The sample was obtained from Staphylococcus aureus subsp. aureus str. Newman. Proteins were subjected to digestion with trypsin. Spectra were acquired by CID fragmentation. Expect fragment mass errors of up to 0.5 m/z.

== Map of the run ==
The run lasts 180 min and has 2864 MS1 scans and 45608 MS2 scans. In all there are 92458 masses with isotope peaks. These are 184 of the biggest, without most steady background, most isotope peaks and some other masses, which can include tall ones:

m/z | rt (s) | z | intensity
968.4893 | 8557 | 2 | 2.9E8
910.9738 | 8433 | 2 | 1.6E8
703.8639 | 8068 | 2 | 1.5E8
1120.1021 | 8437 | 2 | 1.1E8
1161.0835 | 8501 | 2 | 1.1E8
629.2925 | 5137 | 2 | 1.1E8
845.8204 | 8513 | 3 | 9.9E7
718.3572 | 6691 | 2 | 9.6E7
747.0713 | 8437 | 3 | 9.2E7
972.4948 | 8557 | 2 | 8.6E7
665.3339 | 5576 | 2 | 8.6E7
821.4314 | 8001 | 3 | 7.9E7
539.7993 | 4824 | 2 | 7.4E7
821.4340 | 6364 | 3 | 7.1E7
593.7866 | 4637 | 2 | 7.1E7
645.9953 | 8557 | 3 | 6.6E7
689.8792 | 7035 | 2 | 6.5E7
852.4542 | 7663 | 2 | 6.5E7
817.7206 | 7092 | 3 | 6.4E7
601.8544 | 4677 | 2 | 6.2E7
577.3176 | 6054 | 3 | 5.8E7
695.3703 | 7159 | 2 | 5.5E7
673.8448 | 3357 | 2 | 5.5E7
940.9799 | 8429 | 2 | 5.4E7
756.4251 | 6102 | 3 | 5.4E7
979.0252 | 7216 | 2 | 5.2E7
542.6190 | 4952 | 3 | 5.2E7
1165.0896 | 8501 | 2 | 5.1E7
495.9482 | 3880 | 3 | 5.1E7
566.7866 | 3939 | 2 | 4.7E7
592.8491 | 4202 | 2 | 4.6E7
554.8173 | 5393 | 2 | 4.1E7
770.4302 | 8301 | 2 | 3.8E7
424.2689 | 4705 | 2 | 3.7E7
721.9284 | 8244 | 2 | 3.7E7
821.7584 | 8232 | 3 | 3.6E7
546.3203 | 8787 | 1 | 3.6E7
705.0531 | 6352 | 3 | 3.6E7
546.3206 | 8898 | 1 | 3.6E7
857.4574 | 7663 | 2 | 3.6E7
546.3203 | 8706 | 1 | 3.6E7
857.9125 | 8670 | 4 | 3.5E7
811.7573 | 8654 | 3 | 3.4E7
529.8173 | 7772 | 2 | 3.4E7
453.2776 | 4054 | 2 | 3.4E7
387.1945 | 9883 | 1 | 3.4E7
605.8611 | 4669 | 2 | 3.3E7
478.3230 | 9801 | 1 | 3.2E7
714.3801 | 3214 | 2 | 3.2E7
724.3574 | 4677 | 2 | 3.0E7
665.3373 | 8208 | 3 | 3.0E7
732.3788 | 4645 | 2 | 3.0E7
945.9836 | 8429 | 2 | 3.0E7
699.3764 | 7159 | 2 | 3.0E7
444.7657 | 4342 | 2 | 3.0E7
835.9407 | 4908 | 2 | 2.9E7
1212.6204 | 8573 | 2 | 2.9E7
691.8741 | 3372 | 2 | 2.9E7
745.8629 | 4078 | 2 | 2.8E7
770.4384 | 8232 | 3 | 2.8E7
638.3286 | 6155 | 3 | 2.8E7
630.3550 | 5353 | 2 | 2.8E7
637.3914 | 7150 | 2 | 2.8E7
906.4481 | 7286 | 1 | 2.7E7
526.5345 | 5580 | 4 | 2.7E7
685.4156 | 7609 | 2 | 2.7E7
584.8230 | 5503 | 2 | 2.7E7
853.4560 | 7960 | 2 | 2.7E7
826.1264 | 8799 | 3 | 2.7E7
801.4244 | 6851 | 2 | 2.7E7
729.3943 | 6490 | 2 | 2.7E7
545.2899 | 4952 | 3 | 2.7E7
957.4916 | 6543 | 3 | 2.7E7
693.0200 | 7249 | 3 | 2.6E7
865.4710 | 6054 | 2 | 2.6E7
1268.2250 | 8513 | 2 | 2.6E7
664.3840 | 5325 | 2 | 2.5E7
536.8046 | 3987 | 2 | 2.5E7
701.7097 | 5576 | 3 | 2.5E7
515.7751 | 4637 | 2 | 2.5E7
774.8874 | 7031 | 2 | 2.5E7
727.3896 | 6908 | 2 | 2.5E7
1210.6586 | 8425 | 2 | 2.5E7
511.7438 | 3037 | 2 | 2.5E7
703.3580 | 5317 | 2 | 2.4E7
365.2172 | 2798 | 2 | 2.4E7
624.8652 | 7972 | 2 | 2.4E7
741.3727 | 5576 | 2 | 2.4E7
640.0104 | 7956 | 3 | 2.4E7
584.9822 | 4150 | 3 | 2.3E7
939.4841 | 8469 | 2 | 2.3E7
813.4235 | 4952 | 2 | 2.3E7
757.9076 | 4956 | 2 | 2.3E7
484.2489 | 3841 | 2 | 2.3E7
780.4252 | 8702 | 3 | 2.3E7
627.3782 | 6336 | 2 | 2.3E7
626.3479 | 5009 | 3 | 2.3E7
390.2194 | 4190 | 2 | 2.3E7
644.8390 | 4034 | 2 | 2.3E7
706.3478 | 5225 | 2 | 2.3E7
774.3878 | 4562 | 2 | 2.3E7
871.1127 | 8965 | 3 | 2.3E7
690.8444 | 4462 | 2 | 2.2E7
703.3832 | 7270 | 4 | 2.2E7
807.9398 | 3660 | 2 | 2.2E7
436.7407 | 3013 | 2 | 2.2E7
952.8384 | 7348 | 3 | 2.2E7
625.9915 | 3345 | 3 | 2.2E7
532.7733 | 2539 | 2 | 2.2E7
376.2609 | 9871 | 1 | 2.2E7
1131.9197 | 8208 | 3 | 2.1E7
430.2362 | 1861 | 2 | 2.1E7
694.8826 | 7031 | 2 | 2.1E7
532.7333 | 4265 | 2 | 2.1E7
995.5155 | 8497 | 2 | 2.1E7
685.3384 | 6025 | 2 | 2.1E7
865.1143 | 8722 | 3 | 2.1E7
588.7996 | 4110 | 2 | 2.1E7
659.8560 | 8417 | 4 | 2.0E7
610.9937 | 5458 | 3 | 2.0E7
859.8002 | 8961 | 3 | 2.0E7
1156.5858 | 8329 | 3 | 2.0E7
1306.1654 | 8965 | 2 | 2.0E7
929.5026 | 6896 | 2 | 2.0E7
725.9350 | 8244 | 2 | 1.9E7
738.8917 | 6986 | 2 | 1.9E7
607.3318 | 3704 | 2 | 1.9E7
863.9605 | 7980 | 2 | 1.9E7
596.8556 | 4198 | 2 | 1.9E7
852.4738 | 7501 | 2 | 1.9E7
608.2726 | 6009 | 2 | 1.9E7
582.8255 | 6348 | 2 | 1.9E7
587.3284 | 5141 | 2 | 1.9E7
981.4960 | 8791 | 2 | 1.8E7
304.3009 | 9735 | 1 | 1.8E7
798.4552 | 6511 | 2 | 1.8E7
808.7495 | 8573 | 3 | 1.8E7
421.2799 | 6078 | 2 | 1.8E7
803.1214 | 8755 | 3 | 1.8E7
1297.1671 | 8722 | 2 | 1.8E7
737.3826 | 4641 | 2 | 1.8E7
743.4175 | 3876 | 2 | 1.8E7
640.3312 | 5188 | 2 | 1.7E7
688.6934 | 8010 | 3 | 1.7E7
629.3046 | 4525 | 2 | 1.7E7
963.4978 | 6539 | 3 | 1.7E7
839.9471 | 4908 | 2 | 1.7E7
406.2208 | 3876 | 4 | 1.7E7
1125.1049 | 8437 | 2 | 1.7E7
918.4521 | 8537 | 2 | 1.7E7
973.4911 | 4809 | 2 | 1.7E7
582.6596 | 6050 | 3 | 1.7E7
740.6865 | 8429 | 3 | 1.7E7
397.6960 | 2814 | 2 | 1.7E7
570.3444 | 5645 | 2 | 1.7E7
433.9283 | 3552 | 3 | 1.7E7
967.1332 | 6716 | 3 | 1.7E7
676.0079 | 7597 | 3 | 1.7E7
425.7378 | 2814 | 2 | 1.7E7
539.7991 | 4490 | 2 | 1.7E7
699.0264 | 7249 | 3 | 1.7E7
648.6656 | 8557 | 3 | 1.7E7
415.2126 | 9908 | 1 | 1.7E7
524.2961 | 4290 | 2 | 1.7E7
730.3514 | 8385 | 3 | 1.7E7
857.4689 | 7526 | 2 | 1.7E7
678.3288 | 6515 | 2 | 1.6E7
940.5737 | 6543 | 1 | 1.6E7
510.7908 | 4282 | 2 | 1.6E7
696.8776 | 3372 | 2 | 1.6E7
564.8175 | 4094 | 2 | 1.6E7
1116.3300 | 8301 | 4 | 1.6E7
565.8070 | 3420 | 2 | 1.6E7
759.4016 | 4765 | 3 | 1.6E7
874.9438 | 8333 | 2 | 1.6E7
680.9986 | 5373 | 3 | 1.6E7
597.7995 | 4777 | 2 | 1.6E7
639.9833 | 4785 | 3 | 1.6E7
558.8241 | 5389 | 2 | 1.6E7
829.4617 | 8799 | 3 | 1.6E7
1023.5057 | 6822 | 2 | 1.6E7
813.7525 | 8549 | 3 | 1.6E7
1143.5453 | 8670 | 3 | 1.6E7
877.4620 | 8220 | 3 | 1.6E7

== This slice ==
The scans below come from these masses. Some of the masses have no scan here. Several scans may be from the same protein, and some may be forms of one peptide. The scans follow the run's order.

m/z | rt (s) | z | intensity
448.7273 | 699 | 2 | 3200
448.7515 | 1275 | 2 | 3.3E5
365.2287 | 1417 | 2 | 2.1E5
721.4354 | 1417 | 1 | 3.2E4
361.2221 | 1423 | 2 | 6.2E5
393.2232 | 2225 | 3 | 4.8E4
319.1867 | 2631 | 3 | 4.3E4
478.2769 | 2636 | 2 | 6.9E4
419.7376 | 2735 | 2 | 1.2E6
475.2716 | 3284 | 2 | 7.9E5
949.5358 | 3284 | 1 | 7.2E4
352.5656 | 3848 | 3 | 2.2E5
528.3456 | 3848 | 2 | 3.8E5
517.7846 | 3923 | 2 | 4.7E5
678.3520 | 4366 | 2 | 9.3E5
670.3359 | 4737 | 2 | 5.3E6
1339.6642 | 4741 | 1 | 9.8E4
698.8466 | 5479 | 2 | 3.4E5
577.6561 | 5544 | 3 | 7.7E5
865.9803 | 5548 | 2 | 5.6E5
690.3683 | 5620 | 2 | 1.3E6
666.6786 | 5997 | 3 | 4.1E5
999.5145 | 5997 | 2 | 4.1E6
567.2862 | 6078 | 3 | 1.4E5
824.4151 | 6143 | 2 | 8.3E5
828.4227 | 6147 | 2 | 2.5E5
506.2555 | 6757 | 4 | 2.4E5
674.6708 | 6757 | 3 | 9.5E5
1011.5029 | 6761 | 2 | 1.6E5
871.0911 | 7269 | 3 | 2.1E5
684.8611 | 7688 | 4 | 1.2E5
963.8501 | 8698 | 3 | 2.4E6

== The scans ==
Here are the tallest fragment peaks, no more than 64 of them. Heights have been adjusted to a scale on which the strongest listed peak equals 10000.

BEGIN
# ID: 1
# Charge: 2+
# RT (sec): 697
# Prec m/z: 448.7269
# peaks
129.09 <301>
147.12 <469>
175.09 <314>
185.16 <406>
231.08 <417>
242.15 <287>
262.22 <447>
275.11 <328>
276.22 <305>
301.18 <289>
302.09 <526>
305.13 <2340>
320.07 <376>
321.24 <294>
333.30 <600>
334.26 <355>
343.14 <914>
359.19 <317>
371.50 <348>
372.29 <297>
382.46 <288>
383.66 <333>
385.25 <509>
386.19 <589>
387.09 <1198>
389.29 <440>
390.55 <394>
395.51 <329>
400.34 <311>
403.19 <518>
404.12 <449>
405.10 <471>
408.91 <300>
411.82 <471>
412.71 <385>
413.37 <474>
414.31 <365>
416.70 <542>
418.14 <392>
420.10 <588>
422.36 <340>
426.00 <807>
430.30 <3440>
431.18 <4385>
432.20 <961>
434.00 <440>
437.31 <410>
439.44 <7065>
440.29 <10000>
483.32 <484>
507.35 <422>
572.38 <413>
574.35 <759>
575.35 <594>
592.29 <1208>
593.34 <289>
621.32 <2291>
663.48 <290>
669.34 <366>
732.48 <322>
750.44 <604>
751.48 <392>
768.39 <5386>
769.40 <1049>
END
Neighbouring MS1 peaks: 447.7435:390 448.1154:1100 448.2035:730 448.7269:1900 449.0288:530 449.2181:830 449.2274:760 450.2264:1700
Leading candidate: KFNSDASK
How sure: confident
Source protein: Thiol peroxidase (tpx, A0A0H3K8R4)
Interpreted peaks:
- y1-H2O, 129.09
- y1, 147.12
- b2, 276.22
- y3, 305.13
- y4-NH3, 403.19
- prec-H2O(2+), 439.44
- y5, 507.35
- b5-H2O, 574.35
- b5, 592.29
- b5 isotope, 593.34
- y6, 621.32
- b6, 663.48
- y7, 768.39
- y7 isotope, 769.40

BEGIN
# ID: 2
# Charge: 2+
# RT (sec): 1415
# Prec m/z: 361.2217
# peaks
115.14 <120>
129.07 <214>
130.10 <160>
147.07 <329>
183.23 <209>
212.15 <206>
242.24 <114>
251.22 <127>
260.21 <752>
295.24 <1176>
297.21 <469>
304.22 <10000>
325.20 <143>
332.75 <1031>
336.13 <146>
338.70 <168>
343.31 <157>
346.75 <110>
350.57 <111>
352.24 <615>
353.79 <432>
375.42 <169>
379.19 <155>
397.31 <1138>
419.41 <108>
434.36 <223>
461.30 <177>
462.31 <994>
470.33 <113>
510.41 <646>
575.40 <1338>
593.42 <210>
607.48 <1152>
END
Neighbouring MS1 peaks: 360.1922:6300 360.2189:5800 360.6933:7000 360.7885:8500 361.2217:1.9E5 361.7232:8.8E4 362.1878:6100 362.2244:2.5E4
Leading candidate: GGPIHLK
How sure: confident
Source protein: Thiol peroxidase (tpx, A0A0H3K8R4)
Interpreted peaks:
- y1-H2O, 129.07
- y1, 147.07
- b3, 212.15
- y2, 260.21
- a4, 297.21
- y5(2+), 304.22
- y6(2+), 332.75
- prec-H2O(2+), 352.24
- y3, 397.31
- a5, 434.36
- b5, 462.31
- y4, 510.41
- b6, 575.40
- y5, 607.48

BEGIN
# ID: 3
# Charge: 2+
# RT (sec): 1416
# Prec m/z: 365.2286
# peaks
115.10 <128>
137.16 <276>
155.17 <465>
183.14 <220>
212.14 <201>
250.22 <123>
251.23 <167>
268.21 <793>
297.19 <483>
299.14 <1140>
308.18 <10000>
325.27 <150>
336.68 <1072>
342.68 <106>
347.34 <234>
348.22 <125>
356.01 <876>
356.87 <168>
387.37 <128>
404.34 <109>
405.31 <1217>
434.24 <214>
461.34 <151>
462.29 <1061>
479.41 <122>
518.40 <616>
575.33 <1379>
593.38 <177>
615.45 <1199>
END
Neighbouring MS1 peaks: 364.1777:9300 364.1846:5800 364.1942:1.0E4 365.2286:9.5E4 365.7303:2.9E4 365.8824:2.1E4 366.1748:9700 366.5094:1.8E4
Against scan 2, this peptide measures about 8.01 Da heavier. Recurring here: scan 2's b3, b5 and b6. Shifted by that mass: that scan's y1 to 155.17, y2 to 268.21, y3 to 405.31, y4 to 518.40, y5 to 615.45.
Leading candidate: GGPIHLK[+8.0142]
How sure: confident
Source protein: Thiol peroxidase (tpx, A0A0H3K8R4)
Interpreted peaks:
- y1-H2O, 137.16
- y1, 155.17
- b3, 212.14
- y2, 268.21
- a4, 297.19
- y5(2+), 308.18
- b4, 325.27
- y6(2+), 336.68
- y3, 405.31
- a5, 434.24
- b5, 462.29
- y4, 518.40
- b6, 575.33
- y5, 615.45

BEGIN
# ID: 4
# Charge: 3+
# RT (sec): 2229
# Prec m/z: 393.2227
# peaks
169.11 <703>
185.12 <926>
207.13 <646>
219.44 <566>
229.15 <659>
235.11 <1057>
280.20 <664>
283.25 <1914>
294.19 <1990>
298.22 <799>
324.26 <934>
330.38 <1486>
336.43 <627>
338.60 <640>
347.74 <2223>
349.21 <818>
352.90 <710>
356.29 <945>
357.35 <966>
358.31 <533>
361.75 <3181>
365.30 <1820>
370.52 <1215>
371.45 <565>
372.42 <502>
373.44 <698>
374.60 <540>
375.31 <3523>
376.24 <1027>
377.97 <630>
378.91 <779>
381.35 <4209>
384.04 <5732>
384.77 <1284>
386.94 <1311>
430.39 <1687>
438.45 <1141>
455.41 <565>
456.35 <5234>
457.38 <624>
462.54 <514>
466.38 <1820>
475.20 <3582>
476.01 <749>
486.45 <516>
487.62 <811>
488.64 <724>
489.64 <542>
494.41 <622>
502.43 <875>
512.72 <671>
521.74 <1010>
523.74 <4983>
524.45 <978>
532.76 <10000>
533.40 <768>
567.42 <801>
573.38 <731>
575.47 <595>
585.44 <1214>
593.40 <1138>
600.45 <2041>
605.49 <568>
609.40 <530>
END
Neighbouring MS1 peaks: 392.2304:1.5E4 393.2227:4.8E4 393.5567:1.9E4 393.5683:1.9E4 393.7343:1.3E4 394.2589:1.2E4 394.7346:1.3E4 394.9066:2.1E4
Leading candidate: LDK[+8.0142]EVEGTIR[+10.0083]
How sure: confident
Source protein: Large ribosomal subunit protein bL9 (rplI, A6QD54)
Interpreted peaks:
- y1, 185.12
- b2, 229.15
- y2, 298.22
- b6(2+), 361.75
- b3, 365.30
- b7-H2O(2+) or y3-H2O, 381.35
- y4, 456.35
- y4 isotope, 457.38
- a4 or y8-H2O(2+), 466.38
- y8(2+), 475.20
- b4, 494.41
- y9(2+), 532.76
- y5, 585.44
- b5, 593.40

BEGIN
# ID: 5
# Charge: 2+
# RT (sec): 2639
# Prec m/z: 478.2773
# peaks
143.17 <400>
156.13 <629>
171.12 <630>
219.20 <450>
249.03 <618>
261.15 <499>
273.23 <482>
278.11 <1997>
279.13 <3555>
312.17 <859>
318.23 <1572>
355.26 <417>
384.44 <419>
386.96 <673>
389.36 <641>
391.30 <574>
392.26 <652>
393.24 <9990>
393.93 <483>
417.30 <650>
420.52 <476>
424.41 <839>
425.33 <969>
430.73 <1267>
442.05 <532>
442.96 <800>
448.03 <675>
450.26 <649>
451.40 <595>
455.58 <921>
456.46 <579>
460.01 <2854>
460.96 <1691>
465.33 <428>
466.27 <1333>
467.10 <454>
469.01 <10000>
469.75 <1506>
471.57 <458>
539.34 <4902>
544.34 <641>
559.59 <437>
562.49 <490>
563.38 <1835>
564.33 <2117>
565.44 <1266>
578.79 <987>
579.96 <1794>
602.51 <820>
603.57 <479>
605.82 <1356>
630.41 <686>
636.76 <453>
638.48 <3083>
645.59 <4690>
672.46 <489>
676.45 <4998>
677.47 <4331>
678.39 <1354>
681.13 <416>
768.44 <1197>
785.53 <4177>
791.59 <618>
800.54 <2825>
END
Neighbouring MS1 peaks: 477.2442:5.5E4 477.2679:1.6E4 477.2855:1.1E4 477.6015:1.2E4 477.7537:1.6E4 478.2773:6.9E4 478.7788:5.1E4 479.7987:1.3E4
Leading candidate: AVFVNIRH
How sure: confident
Source protein: Uncharacterized protein (NWMN_0947, A0A0H3K7Y9)
Interpreted peaks:
- a2, 143.17
- y1, 156.13
- b2, 171.12
- y2, 312.17
- b3, 318.23
- a4, 389.36
- y6(2+), 393.24
- b4, 417.30
- y3, 425.33
- y7(2+), 442.96
- prec-H2O(2+), 469.01
- y4, 539.34
- y5, 638.48
- y6-NH3, 768.44
- y6, 785.53
- b7, 800.54

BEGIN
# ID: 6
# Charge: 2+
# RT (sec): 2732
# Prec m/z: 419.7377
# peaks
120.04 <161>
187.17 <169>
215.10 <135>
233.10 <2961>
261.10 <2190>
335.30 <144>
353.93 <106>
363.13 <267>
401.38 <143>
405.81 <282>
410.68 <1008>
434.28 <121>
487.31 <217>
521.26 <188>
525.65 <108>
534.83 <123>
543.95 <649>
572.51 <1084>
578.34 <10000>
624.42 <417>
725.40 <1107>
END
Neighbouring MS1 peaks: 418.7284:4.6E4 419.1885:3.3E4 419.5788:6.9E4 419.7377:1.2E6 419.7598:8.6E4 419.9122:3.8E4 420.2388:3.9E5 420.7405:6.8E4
Leading candidate: LFGSVSTK
How sure: confident
Source protein: Large ribosomal subunit protein bL9 (rplI, A6QD54)
Interpreted peaks:
- a2, 233.10
- b2, 261.10
- y3, 335.30
- y7(2+), 363.13
- prec-H2O(2+), 410.68
- b5-NH3, 487.31
- y6, 578.34
- y7, 725.40

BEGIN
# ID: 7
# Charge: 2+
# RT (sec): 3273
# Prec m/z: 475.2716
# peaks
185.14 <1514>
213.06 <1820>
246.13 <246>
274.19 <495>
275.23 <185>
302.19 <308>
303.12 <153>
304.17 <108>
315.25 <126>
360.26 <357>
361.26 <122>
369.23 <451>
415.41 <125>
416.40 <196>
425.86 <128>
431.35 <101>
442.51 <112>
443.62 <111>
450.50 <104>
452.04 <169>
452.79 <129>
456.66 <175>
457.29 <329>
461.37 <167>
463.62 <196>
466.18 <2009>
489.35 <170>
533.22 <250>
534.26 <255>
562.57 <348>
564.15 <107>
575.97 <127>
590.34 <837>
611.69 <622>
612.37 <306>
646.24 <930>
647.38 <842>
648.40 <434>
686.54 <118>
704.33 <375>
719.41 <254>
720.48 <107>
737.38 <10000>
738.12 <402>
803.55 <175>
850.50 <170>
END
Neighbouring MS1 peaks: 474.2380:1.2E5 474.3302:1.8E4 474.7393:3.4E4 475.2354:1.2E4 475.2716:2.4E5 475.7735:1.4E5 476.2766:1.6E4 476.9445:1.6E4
Leading candidate: VIFTQDVK
How sure: confident
Source protein: Large ribosomal subunit protein bL9 (rplI, A6QD54)
Interpreted peaks:
- a2, 185.14
- b2, 213.06
- y2, 246.13
- b3, 360.26
- y6(2+), 369.23
- prec-H2O(2+), 466.18
- y5, 590.34
- b6, 704.33
- y6-H2O, 719.41
- y6-H2O isotope, 720.48
- y6, 737.38

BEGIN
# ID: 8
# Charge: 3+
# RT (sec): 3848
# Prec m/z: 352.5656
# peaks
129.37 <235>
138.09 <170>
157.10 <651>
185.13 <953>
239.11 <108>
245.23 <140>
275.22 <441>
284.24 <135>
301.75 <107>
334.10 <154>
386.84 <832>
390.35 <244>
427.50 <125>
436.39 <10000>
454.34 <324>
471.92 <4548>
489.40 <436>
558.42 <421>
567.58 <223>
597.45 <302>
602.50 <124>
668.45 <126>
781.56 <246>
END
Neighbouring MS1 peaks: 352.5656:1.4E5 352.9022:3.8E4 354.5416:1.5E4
Leading candidate: LAVGLLVDKK
How sure: confident
Source protein: Uncharacterized protein (NWMN_0632, A0A0H3K7D8)
Interpreted peaks:
- a2, 157.10
- b2, 185.13
- b3, 284.24
- y7(2+), 386.84
- y3, 390.35
- y8(2+), 436.39
- b5, 454.34
- y9(2+), 471.92
- y4, 489.40
- b6, 567.58
- y5, 602.50
- b8, 781.56

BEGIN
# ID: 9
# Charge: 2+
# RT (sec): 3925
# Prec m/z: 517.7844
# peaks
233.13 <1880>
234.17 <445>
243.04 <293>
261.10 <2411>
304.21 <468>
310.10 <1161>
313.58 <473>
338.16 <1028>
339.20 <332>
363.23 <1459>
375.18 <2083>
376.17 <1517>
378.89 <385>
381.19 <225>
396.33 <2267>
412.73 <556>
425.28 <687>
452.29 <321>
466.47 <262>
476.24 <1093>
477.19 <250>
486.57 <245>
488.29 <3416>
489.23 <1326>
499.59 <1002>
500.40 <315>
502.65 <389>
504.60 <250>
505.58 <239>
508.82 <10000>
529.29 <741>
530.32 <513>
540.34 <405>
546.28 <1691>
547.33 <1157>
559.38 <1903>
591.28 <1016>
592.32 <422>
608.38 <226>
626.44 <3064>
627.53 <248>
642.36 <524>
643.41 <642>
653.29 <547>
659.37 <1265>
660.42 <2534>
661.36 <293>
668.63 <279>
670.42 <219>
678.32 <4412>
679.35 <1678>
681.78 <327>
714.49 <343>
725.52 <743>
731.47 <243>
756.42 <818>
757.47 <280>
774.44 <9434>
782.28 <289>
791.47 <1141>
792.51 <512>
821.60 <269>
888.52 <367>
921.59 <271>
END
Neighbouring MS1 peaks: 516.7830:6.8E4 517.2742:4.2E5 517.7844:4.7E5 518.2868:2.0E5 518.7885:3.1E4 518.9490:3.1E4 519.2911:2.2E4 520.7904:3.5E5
Leading candidate: LFNTALAER
How sure: confident
Source protein: Uncharacterized protein (NWMN_0947, A0A0H3K7Y9)
Interpreted peaks:
- a2, 233.13
- b2, 261.10
- y2, 304.21
- y3 or b3, 375.18
- b4, 476.24
- b4 isotope, 477.19
- y4, 488.29
- y4 isotope, 489.23
- prec-H2O(2+), 508.82
- b5-H2O, 529.29
- b5, 547.33
- y5, 559.38
- y6 or b6, 660.42
- b7-NH3, 714.49
- b7, 731.47
- y7-H2O, 756.42
- y7, 774.44
- y8, 921.59

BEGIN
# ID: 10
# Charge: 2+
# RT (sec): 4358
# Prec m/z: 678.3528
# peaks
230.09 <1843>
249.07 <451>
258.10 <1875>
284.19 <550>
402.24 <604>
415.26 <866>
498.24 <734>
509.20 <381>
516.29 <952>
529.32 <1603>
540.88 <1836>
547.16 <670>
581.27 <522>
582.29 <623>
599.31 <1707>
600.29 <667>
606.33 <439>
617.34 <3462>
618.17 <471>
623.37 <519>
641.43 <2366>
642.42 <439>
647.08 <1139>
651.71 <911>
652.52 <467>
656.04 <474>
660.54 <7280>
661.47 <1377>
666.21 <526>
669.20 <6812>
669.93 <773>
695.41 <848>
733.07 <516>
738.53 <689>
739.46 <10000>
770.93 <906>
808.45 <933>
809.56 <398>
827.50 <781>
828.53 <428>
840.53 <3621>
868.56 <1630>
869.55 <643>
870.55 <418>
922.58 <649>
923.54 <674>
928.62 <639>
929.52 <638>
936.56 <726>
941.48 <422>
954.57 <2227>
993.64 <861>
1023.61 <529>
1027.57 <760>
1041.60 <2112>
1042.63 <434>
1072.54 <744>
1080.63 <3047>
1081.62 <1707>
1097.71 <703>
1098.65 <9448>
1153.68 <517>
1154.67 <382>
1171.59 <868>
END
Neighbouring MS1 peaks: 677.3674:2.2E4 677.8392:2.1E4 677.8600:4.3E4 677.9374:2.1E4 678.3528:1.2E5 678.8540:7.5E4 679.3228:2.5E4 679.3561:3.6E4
Leading candidate: unassigned

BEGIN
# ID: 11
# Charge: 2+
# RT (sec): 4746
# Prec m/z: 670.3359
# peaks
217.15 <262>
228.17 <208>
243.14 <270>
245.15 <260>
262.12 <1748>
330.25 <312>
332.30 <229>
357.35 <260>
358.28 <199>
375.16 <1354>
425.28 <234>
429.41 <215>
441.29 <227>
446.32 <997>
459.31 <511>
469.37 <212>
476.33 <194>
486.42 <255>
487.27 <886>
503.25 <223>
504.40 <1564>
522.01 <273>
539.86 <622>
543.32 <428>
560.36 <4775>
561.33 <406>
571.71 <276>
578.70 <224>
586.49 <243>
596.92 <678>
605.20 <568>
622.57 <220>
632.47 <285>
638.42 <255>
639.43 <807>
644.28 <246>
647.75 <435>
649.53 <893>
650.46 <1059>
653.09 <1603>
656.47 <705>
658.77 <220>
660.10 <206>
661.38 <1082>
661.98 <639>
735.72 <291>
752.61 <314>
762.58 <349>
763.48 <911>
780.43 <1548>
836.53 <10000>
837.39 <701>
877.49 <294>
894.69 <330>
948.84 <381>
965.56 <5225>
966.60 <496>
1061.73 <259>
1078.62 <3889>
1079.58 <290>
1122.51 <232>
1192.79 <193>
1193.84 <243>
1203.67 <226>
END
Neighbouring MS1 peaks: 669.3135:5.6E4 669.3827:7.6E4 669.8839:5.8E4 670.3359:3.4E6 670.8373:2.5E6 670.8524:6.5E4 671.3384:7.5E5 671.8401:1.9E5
Leading candidate: FNLEYINNNAK
How sure: confident
Source protein: PTS system glucose-specific EIIA component (crr, Q93P61)
Interpreted peaks:
- b2-NH3, 245.15
- b2, 262.12
- y3, 332.30
- b3-H2O, 357.35
- b3-NH3, 358.28
- b3, 375.16
- y4, 446.32
- a4, 476.33
- b4-H2O, 486.42
- b4-NH3, 487.27
- b4, 504.40
- y9(2+), 539.86
- y5-NH3, 543.32
- y5, 560.36
- y5 isotope, 561.33
- y10(2+), 596.92
- a5, 639.43
- b5-NH3, 650.46
- y6-NH3, 656.47
- prec-H2O(2+), 661.38
- b6-H2O, 762.58
- b6-NH3, 763.48
- b6, 780.43
- y7, 836.53
- y7 isotope, 837.39
- b7-NH3, 877.49
- y8, 965.56
- y8 isotope, 966.60
- y9, 1078.62
- y9 isotope, 1079.58
- b9, 1122.51

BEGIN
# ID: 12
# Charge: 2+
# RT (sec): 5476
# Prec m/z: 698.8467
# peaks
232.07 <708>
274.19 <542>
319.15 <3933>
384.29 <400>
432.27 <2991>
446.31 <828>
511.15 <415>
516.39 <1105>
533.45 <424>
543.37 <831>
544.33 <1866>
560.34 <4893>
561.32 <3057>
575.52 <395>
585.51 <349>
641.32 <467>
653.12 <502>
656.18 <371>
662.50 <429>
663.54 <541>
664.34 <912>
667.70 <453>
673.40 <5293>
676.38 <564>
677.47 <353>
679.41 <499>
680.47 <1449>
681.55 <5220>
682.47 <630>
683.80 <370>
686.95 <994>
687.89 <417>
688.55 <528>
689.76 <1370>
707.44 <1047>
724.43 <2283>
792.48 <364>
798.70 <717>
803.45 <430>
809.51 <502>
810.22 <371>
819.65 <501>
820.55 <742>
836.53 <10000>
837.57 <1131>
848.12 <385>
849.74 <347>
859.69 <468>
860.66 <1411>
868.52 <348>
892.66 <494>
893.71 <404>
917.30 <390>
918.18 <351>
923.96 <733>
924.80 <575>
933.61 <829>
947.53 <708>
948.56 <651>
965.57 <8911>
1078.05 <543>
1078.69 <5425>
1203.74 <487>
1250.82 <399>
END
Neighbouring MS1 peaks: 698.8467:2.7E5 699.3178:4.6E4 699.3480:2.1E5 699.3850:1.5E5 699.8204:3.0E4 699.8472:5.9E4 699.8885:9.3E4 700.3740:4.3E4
Compared with scan 11, the neutral mass is about 57.02 Da heavier. Recurring here: that scan's y4, y5, y7, y8 and y9. Shifted by that mass: scan 11's b2 to 319.15, b3 to 432.27.
Leading candidate: [+57.0215]-FNLEYINNNAK
How sure: likely
Source protein: PTS system glucose-specific EIIA component (crr, Q93P61), if the peptide is right
Interpreted peaks:
- b2, 319.15
- b3, 432.27
- y4, 446.31
- b4-H2O or y5-NH3, 543.37
- b4-NH3, 544.33
- y5, 560.34
- y6, 673.40
- prec-H2O(2+), 689.76
- b5-NH3, 707.44
- b5, 724.43
- a6, 809.51
- b6-NH3, 820.55
- y7, 836.53
- b7-H2O, 933.61
- y8-H2O, 947.53
- y8, 965.57
- y9, 1078.69

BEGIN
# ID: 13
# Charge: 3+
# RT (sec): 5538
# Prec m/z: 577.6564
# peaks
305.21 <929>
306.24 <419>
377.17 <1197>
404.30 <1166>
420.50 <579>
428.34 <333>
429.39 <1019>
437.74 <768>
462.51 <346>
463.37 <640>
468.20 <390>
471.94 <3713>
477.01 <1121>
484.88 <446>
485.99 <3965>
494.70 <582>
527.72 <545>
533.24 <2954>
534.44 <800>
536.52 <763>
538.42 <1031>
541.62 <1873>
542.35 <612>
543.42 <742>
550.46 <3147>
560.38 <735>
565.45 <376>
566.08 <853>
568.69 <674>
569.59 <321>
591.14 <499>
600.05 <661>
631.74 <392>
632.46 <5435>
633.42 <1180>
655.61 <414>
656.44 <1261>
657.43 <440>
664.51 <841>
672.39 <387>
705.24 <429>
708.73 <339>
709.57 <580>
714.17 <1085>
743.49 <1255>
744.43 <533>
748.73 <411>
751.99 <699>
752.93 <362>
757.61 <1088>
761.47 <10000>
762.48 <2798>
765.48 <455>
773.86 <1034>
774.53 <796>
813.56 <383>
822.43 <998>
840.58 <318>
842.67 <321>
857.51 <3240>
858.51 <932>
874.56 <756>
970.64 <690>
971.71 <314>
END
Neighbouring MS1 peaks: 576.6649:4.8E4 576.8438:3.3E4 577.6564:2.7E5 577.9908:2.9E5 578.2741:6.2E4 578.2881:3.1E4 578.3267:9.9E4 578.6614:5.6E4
Leading candidate: ALKETLSNIEVEVSAK
How sure: confident
Source protein: Large ribosomal subunit protein bL9 (rplI, A6QD54)
Interpreted peaks:
- y3, 305.21
- y4, 404.30
- b8(2+), 429.39
- y8(2+), 437.74
- b9-H2O(2+), 477.01
- b9(2+), 485.99
- y5, 533.24
- y10(2+), 538.42
- b5, 543.42
- b10(2+), 550.46
- b11(2+), 600.05
- y6, 632.46
- y6 isotope, 633.42
- b6, 656.44
- b6 isotope, 657.43
- b12(2+), 664.51
- b13(2+), 714.17
- b7, 743.49
- b14(2+), 757.61
- y7, 761.47
- y7 isotope, 762.48
- y14(2+), 773.86
- b8, 857.51
- b8 isotope, 858.51
- y8, 874.56
- b9, 970.64
- b9 isotope, 971.71

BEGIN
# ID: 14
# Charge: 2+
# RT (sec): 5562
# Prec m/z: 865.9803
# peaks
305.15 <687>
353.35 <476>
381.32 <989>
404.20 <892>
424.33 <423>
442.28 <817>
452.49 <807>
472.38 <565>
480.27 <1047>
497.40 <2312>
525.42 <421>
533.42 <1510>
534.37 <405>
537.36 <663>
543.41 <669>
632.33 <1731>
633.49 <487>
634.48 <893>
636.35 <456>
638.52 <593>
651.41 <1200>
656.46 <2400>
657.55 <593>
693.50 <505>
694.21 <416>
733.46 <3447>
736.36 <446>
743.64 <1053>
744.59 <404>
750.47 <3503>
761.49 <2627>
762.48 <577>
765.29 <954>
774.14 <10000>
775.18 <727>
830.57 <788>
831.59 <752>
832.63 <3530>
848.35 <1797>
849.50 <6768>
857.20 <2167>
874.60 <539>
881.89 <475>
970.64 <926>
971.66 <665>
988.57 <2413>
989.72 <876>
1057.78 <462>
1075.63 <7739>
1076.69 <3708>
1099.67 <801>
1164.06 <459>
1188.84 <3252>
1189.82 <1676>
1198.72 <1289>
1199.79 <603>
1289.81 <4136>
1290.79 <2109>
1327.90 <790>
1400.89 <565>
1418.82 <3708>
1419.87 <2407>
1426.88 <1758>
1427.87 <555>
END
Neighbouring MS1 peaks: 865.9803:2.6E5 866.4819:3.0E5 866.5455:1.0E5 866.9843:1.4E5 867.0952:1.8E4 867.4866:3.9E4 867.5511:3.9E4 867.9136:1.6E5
The same neutral mass as scan 13, in a different charge state and at about the same time. Recurring here: that scan's b9, y3, y4, y5, y6, y7, y8 and y14(2+).
Leading candidate: ALKETLSNIEVEVSAK
How sure: confident
Source protein: Large ribosomal subunit protein bL9 (rplI, A6QD54)
Interpreted peaks:
- y3, 305.15
- y4, 404.20
- b4-H2O, 424.33
- b4, 442.28
- b5-H2O, 525.42
- y5, 533.42
- y5 isotope, 534.37
- b5, 543.41
- y6, 632.33
- y6 isotope, 633.49
- b6-H2O, 638.52
- b6, 656.46
- b6 isotope, 657.55
- b7, 743.64
- b7 isotope, 744.59
- y7, 761.49
- y7 isotope, 762.48
- y14(2+), 774.14
- y15(2+), 830.57
- prec-H2O(2+), 857.20
- y8, 874.60
- b9, 970.64
- y9, 988.57
- y9 isotope, 989.72
- y10-H2O, 1057.78
- y10, 1075.63
- y10 isotope, 1076.69
- b10, 1099.67
- y11, 1188.84
- y11 isotope, 1189.82
- b11, 1198.72
- b11 isotope, 1199.79
- y12, 1289.81
- y12 isotope, 1290.79
- b12, 1327.90
- y13-H2O, 1400.89
- y13, 1418.82
- y13 isotope, 1419.87
- b13, 1426.88
- b13 isotope, 1427.87

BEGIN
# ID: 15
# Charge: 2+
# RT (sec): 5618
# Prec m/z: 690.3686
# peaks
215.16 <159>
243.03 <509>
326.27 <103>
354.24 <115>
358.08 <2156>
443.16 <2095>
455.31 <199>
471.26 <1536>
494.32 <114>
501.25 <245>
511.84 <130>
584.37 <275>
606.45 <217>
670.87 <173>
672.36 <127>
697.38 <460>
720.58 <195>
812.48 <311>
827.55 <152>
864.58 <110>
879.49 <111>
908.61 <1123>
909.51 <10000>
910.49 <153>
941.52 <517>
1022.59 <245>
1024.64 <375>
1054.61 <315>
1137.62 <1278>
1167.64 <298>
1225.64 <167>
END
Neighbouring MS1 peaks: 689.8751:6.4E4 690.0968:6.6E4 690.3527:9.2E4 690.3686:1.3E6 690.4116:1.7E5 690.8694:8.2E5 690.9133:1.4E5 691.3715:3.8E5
Leading candidate: IEDIPDPVFAQK[+8.0142]
How sure: confident
Source protein: PTS system glucose-specific EIIA component (crr, Q93P61)
Interpreted peaks:
- a2, 215.16
- b2, 243.03
- y3, 354.24
- b3, 358.08
- a4, 443.16
- b4, 471.26
- y4, 501.25
- y6, 697.38
- y7, 812.48
- b8, 879.49
- y8, 909.51
- y8 isotope, 910.49
- y9, 1022.59
- y10, 1137.62
- b11, 1225.64

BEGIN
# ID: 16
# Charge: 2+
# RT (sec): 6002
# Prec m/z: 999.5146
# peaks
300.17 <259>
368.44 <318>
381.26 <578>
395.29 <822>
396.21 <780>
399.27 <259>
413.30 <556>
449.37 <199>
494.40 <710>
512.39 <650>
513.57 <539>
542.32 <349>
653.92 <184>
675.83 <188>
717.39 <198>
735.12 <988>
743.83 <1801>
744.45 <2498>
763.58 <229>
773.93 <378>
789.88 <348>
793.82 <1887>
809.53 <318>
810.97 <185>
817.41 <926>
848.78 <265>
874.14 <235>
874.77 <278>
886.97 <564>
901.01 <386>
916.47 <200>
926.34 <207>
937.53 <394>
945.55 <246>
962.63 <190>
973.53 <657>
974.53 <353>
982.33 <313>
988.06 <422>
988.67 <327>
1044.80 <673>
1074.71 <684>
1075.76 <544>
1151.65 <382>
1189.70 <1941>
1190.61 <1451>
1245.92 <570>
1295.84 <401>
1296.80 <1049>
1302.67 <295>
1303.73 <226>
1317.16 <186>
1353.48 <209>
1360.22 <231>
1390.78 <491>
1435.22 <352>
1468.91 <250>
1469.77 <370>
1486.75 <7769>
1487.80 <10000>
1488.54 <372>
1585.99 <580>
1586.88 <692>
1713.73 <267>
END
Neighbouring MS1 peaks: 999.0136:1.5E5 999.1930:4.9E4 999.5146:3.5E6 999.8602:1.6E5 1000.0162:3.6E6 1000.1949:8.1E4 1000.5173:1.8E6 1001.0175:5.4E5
Leading candidate: LISVVPSIDTGVC[+57.0215]DQQTR[+10.0083]
How sure: confident
Source protein: Thiol peroxidase (tpx, A0A0H3K8R4)
Interpreted peaks:
- b4-H2O, 395.29
- b4, 413.30
- b5-H2O, 494.40
- b5, 512.39
- y4, 542.32
- y13-H2O(2+), 735.12
- y13(2+), 743.83
- y14(2+), 793.82
- b8, 809.53
- y6, 817.41
- y7, 916.47
- y8, 973.53
- y8 isotope, 974.53
- y10, 1189.70
- y10 isotope, 1190.61
- y11, 1302.67
- y11 isotope, 1303.73
- y13-NH3, 1469.77
- y13, 1486.75

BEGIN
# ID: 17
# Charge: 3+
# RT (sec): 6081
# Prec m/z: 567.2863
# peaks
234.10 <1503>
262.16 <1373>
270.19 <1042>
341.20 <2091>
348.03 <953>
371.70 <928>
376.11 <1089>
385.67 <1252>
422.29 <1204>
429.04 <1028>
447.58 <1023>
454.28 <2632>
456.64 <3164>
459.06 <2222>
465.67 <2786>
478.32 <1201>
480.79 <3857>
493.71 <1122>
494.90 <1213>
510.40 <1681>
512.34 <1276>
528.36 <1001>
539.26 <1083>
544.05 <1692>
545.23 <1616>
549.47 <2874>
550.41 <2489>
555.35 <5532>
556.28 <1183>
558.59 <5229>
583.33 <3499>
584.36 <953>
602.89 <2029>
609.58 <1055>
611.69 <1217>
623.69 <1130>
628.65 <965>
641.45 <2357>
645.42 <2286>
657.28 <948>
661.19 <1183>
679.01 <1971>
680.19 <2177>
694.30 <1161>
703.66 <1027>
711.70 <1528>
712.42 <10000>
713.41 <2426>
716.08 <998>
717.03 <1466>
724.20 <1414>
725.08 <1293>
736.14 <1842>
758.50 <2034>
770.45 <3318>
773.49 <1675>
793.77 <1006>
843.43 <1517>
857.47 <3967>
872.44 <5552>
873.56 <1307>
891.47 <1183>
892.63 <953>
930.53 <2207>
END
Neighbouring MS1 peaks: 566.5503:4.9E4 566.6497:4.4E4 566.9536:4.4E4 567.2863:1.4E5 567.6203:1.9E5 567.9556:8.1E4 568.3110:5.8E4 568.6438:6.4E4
Leading candidate: IK[+8.0142]DIYESMEEIADK[+8.0142]
How sure: confident
Source protein: Uncharacterized protein (NWMN_0632, A0A0H3K7D8)
Interpreted peaks:
- y2, 270.19
- y3, 341.20
- y7(2+), 422.29
- y4, 454.28
- y8(2+), 465.67
- b4, 478.32
- b8(2+), 494.90
- y5, 583.33
- y5 isotope, 584.36
- b5, 641.45
- y6, 712.42
- y6 isotope, 713.41
- b12(2+), 716.08
- b6, 770.45
- b13(2+), 773.49
- y7, 843.43
- b7, 857.47
- y8, 930.53

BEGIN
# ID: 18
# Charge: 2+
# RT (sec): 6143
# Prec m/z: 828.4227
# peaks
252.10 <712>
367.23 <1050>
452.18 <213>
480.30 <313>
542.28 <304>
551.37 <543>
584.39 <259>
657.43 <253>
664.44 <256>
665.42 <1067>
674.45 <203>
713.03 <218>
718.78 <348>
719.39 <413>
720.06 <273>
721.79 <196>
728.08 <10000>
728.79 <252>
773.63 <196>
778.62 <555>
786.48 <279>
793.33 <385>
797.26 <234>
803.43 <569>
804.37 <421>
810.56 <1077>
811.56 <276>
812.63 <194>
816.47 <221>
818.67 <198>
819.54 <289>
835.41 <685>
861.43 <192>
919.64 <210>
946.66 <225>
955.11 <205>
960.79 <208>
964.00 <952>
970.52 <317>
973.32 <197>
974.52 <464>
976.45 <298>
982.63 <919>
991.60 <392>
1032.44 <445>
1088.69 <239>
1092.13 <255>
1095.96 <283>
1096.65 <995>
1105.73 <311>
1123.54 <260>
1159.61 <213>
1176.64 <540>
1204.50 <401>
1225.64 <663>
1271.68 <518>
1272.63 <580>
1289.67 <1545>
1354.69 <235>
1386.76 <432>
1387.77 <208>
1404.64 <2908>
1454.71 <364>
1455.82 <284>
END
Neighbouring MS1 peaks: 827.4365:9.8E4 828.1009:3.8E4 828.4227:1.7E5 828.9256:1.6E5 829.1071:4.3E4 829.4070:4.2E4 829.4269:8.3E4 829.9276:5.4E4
Leading candidate: SLTEENFGLNAIDPK[+8.0142]
How sure: confident
Source protein: Uncharacterized protein (NWMN_0947, A0A0H3K7Y9)
Interpreted peaks:
- y2, 252.10
- y3, 367.23
- y4, 480.30
- b5-H2O, 542.28
- y5, 551.37
- b6-NH3, 657.43
- y6, 665.42
- b6, 674.45
- y13(2+), 728.08
- y7, 778.62
- b7-H2O, 803.43
- prec-H2O(2+), 819.54
- b8-NH3, 861.43
- b9-NH3, 974.52
- y9, 982.63
- b9, 991.60
- y10, 1096.65
- b11-NH3, 1159.61
- b11, 1176.64
- y11, 1225.64
- b12-H2O, 1271.68
- b12-NH3, 1272.63
- b12, 1289.67
- y12, 1354.69
- b13-H2O, 1386.76
- b13, 1404.64

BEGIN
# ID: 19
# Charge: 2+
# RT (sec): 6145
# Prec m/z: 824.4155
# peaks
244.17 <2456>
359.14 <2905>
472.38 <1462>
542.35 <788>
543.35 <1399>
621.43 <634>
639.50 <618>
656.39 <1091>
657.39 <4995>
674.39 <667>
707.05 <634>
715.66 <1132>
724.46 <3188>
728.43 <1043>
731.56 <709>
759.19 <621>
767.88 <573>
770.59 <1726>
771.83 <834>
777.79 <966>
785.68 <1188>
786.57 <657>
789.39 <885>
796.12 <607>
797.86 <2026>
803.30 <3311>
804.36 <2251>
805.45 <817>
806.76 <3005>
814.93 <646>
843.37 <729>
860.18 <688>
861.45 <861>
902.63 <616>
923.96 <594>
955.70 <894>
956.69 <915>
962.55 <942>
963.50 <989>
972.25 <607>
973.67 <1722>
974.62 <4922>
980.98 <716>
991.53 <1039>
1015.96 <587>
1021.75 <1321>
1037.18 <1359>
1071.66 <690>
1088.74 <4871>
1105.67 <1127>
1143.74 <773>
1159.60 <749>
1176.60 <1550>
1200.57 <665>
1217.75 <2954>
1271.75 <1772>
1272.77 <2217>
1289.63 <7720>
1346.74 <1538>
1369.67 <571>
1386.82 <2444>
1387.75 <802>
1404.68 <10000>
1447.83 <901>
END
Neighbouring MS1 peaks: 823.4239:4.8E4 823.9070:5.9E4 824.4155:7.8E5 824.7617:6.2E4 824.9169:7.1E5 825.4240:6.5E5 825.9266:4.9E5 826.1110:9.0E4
Compared with scan 18, the neutral mass is about 8.01 Da lighter. Recurring here: that scan's b6, b9, b11, b12 and b13. Shifted by that mass: that scan's y2 to 244.17, y3 to 359.14, y4 to 472.38, y5 to 543.35, y6 to 657.39.
Leading candidate: SLTEENFGLNAIDPK
How sure: confident
Source protein: Uncharacterized protein (NWMN_0947, A0A0H3K7Y9)
Interpreted peaks:
- y2, 244.17
- y3, 359.14
- y4, 472.38
- b5-H2O, 542.35
- y5, 543.35
- y6-H2O, 639.50
- b6-H2O, 656.39
- y6, 657.39
- b6, 674.39
- y13(2+), 724.46
- y7, 770.59
- b8-NH3, 861.45
- a9, 963.50
- y9, 974.62
- b9, 991.53
- y10-NH3, 1071.66
- y10, 1088.74
- b10, 1105.67
- b11-NH3, 1159.60
- b11, 1176.60
- y11-NH3, 1200.57
- y11, 1217.75
- b12-H2O, 1271.75
- b12, 1289.63
- y12, 1346.74
- b13, 1404.68
- y13, 1447.83

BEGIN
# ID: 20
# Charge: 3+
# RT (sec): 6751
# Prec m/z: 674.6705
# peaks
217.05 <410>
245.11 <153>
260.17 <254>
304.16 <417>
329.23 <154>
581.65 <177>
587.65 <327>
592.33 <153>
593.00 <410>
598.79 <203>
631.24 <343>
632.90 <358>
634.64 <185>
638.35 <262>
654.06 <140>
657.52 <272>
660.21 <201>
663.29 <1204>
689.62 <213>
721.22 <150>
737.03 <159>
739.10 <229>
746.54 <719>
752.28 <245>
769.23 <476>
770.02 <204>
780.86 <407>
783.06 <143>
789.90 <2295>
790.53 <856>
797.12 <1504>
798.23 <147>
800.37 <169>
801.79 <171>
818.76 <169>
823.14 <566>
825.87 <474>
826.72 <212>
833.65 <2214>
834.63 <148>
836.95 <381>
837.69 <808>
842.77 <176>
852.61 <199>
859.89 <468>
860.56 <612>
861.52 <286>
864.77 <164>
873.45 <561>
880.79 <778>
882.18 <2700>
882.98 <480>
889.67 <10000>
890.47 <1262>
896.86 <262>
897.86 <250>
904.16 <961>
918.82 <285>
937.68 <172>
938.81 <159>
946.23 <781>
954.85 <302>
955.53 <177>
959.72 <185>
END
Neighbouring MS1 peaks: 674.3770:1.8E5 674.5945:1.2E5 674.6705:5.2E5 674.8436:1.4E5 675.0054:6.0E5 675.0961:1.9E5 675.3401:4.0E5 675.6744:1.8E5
Leading candidate: MIGQTNLFDDVLKQDER
How sure: confident
Source protein: Uncharacterized protein (NWMN_1244, A0A0H3K8I0)
Interpreted peaks:
- a2, 217.05
- y2, 304.16
- y10(2+), 632.90
- y11(2+), 689.62
- y12(2+), 746.54
- y13(2+), 797.12
- b15(2+), 859.89
- y15(2+), 889.67
- y16(2+), 946.23

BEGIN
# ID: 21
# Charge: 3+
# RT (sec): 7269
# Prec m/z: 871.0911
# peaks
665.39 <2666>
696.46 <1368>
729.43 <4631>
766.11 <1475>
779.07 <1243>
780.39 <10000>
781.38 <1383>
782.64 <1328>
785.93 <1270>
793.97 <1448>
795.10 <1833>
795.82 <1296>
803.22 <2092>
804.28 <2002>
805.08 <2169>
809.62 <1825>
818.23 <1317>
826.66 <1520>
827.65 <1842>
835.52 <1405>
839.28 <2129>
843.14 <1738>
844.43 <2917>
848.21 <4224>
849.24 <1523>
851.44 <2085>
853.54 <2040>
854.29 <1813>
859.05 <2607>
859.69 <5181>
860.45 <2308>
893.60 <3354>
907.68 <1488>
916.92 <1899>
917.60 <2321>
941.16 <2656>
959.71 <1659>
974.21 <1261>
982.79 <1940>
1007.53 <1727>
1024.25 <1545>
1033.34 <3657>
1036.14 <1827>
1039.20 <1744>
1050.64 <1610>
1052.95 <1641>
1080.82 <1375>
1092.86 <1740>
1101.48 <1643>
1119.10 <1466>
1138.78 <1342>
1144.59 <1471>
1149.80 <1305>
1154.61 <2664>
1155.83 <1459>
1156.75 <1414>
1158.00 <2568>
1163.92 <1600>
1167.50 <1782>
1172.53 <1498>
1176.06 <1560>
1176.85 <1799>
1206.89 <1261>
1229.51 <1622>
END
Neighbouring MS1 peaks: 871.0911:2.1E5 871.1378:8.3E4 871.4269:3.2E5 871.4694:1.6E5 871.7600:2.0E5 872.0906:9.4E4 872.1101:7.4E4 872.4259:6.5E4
Leading candidate: LFNTALAERDYYFNIDGTNAFR
How sure: confident
Source protein: Uncharacterized protein (NWMN_0947, A0A0H3K7Y9)
Interpreted peaks:
- y6, 665.39
- b12(2+), 729.43
- y7, 780.39
- y7 isotope, 781.38
- b13(2+), 803.22
- b14(2+), 859.69
- y8, 893.60
- y15(2+), 941.16
- b16(2+), 974.21
- y9, 1007.53
- y17(2+), 1033.34
- y19(2+), 1119.10
- y10, 1154.61
- y20(2+), 1176.06

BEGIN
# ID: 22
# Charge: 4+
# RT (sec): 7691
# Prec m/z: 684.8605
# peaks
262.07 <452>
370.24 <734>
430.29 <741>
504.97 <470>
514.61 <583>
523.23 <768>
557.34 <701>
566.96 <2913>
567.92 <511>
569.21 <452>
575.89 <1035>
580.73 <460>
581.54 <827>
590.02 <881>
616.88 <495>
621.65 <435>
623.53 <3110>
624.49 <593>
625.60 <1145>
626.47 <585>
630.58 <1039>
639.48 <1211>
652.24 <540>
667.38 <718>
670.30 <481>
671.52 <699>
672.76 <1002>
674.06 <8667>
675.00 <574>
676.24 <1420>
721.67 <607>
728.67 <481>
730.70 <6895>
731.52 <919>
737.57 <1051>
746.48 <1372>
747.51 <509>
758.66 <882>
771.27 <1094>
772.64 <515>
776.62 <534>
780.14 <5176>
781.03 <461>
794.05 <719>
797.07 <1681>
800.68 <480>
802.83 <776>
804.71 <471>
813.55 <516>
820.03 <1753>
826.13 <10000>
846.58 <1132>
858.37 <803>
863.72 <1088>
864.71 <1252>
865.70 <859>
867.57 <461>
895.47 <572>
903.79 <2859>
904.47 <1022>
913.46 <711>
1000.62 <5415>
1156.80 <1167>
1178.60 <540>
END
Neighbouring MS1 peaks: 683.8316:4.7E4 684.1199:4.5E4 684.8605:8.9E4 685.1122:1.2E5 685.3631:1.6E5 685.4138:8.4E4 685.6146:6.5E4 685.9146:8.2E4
Leading candidate: FNSDASKEEGIVLTISADLPFAQKR
How sure: confident
Source protein: Thiol peroxidase (tpx, A0A0H3K8R4)
Interpreted peaks:
- b2, 262.07
- y7(2+), 430.29
- y10(2+), 566.96
- b11(2+), 590.02
- y11(2+), 623.53
- b12-H2O(2+), 630.58
- b12(2+), 639.48
- y12(2+), 674.06
- y13(2+), 730.70
- b14-H2O(2+), 737.57
- y6 or b14(2+), 746.48
- y21(3+), 758.66
- y14(2+), 780.14
- y22(3+), 797.07
- b15(2+), 802.83
- y23(3+), 826.13
- b16(2+), 846.58
- b11, 1178.60

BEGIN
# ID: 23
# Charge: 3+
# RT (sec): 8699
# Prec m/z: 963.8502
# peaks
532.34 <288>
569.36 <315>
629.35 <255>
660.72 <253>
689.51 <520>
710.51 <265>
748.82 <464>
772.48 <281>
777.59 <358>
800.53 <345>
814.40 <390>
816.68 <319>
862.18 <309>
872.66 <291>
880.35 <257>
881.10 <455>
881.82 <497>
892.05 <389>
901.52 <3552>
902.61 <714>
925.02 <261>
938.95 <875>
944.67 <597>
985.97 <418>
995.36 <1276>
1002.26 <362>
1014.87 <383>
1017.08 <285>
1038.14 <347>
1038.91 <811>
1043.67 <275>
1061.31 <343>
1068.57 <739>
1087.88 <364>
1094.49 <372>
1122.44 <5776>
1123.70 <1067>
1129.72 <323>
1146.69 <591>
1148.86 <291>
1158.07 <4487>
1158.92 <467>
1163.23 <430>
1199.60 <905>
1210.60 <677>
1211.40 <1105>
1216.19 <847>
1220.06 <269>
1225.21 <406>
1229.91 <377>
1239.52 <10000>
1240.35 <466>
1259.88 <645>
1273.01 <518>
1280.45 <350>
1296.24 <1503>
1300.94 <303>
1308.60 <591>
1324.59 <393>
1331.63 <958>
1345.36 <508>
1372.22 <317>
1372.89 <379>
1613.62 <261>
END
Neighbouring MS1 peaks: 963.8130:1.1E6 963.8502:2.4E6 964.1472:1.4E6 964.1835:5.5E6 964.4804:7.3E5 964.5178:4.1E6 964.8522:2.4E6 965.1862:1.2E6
Leading candidate: DIAIYAPLTGEFVKIEDIPDPVFAQK
How sure: confident
Source protein: PTS system glucose-specific EIIA component (crr, Q93P61)
Interpreted peaks:
- b6-H2O, 629.35
- y6, 689.51
- b15(2+), 816.68
- b16(2+), 881.10
- y8, 901.52
- y8 isotope, 902.61
- b17(2+), 938.95
- b18(2+), 995.36
- y18(2+), 1017.08
- b19(2+), 1043.67
- y20(2+), 1122.44
- y10, 1129.72
- y21(2+), 1158.07
- b22(2+), 1199.60
- y22(2+), 1239.52
- y24(2+), 1331.63
- b25(2+), 1372.22

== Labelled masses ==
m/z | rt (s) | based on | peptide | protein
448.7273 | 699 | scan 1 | KFNSDASK | tpx
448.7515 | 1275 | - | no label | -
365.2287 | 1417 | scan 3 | GGPIHLK[+8.0142] | tpx
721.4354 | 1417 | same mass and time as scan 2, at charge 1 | GGPIHLK | tpx
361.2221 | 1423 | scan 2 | GGPIHLK | tpx
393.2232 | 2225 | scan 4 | LDK[+8.0142]EVEGTIR[+10.0083] | rplI
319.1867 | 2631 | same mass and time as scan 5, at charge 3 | AVFVNIRH | Uncharacterized protein (A0A0H3K7Y9)
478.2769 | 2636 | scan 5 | AVFVNIRH | Uncharacterized protein (A0A0H3K7Y9)
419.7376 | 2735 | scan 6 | LFGSVSTK | rplI
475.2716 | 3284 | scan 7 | VIFTQDVK | rplI
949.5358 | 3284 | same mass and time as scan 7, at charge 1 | VIFTQDVK | rplI
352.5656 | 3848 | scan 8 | LAVGLLVDKK | Uncharacterized protein (A0A0H3K7D8)
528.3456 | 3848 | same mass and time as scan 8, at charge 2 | LAVGLLVDKK | Uncharacterized protein (A0A0H3K7D8)
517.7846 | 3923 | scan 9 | LFNTALAER | Uncharacterized protein (A0A0H3K7Y9)
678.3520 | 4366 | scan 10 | no label | -
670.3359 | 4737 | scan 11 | FNLEYINNNAK | crr
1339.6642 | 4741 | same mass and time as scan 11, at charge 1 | FNLEYINNNAK | crr
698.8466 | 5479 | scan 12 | [+57.0215]-FNLEYINNNAK (uncertain) | crr, if the peptide is right
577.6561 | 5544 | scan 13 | ALKETLSNIEVEVSAK | rplI
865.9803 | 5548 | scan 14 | ALKETLSNIEVEVSAK | rplI
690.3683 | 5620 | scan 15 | IEDIPDPVFAQK[+8.0142] | crr
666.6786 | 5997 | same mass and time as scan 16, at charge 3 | LISVVPSIDTGVC[+57.0215]DQQTR[+10.0083] | tpx
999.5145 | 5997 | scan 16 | LISVVPSIDTGVC[+57.0215]DQQTR[+10.0083] | tpx
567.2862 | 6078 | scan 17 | IK[+8.0142]DIYESMEEIADK[+8.0142] | Uncharacterized protein (A0A0H3K7D8)
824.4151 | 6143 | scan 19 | SLTEENFGLNAIDPK | Uncharacterized protein (A0A0H3K7Y9)
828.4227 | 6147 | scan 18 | SLTEENFGLNAIDPK[+8.0142] | Uncharacterized protein (A0A0H3K7Y9)
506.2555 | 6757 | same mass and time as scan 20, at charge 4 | MIGQTNLFDDVLKQDER | Uncharacterized protein (A0A0H3K8I0)
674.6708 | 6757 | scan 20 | MIGQTNLFDDVLKQDER | Uncharacterized protein (A0A0H3K8I0)
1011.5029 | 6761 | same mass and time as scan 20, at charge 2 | MIGQTNLFDDVLKQDER | Uncharacterized protein (A0A0H3K8I0)
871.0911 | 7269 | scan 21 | LFNTALAERDYYFNIDGTNAFR | Uncharacterized protein (A0A0H3K7Y9)
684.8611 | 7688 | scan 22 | FNSDASKEEGIVLTISADLPFAQKR | tpx
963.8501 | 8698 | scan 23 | DIAIYAPLTGEFVKIEDIPDPVFAQK | crr

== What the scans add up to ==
- Scans 1, 2, 3, 16 and 22: 4 peptides of Thiol peroxidase (tpx, A0A0H3K8R4). These scans cover residues 8-14 and 48-91 of its 164 residues.
- Scans 4, 6, 7, 13 and 14: 4 peptides of Large ribosomal subunit protein bL9 (rplI, A6QD54). These scans cover residues 3-10, 67-82, 89-96 and 133-142 of its 148 residues.
- Scans 5, 9, 18, 19 and 21: 4 peptides of Uncharacterized protein (NWMN_0947, A0A0H3K7Y9). These scans cover residues 80-101, 250-264 and 383-390 of its 390 residues.
- Scans 8 and 17: 2 peptides of Uncharacterized protein (NWMN_0632, A0A0H3K7D8). These scans cover residues 125-134 and 176-189 of its 205 residues.
- Scans 11, 15 and 23: 3 peptides of PTS system glucose-specific EIIA component (crr, Q93P61). These scans cover residues 15-40 and 118-128 of its 166 residues. Scan 12 may belong here too.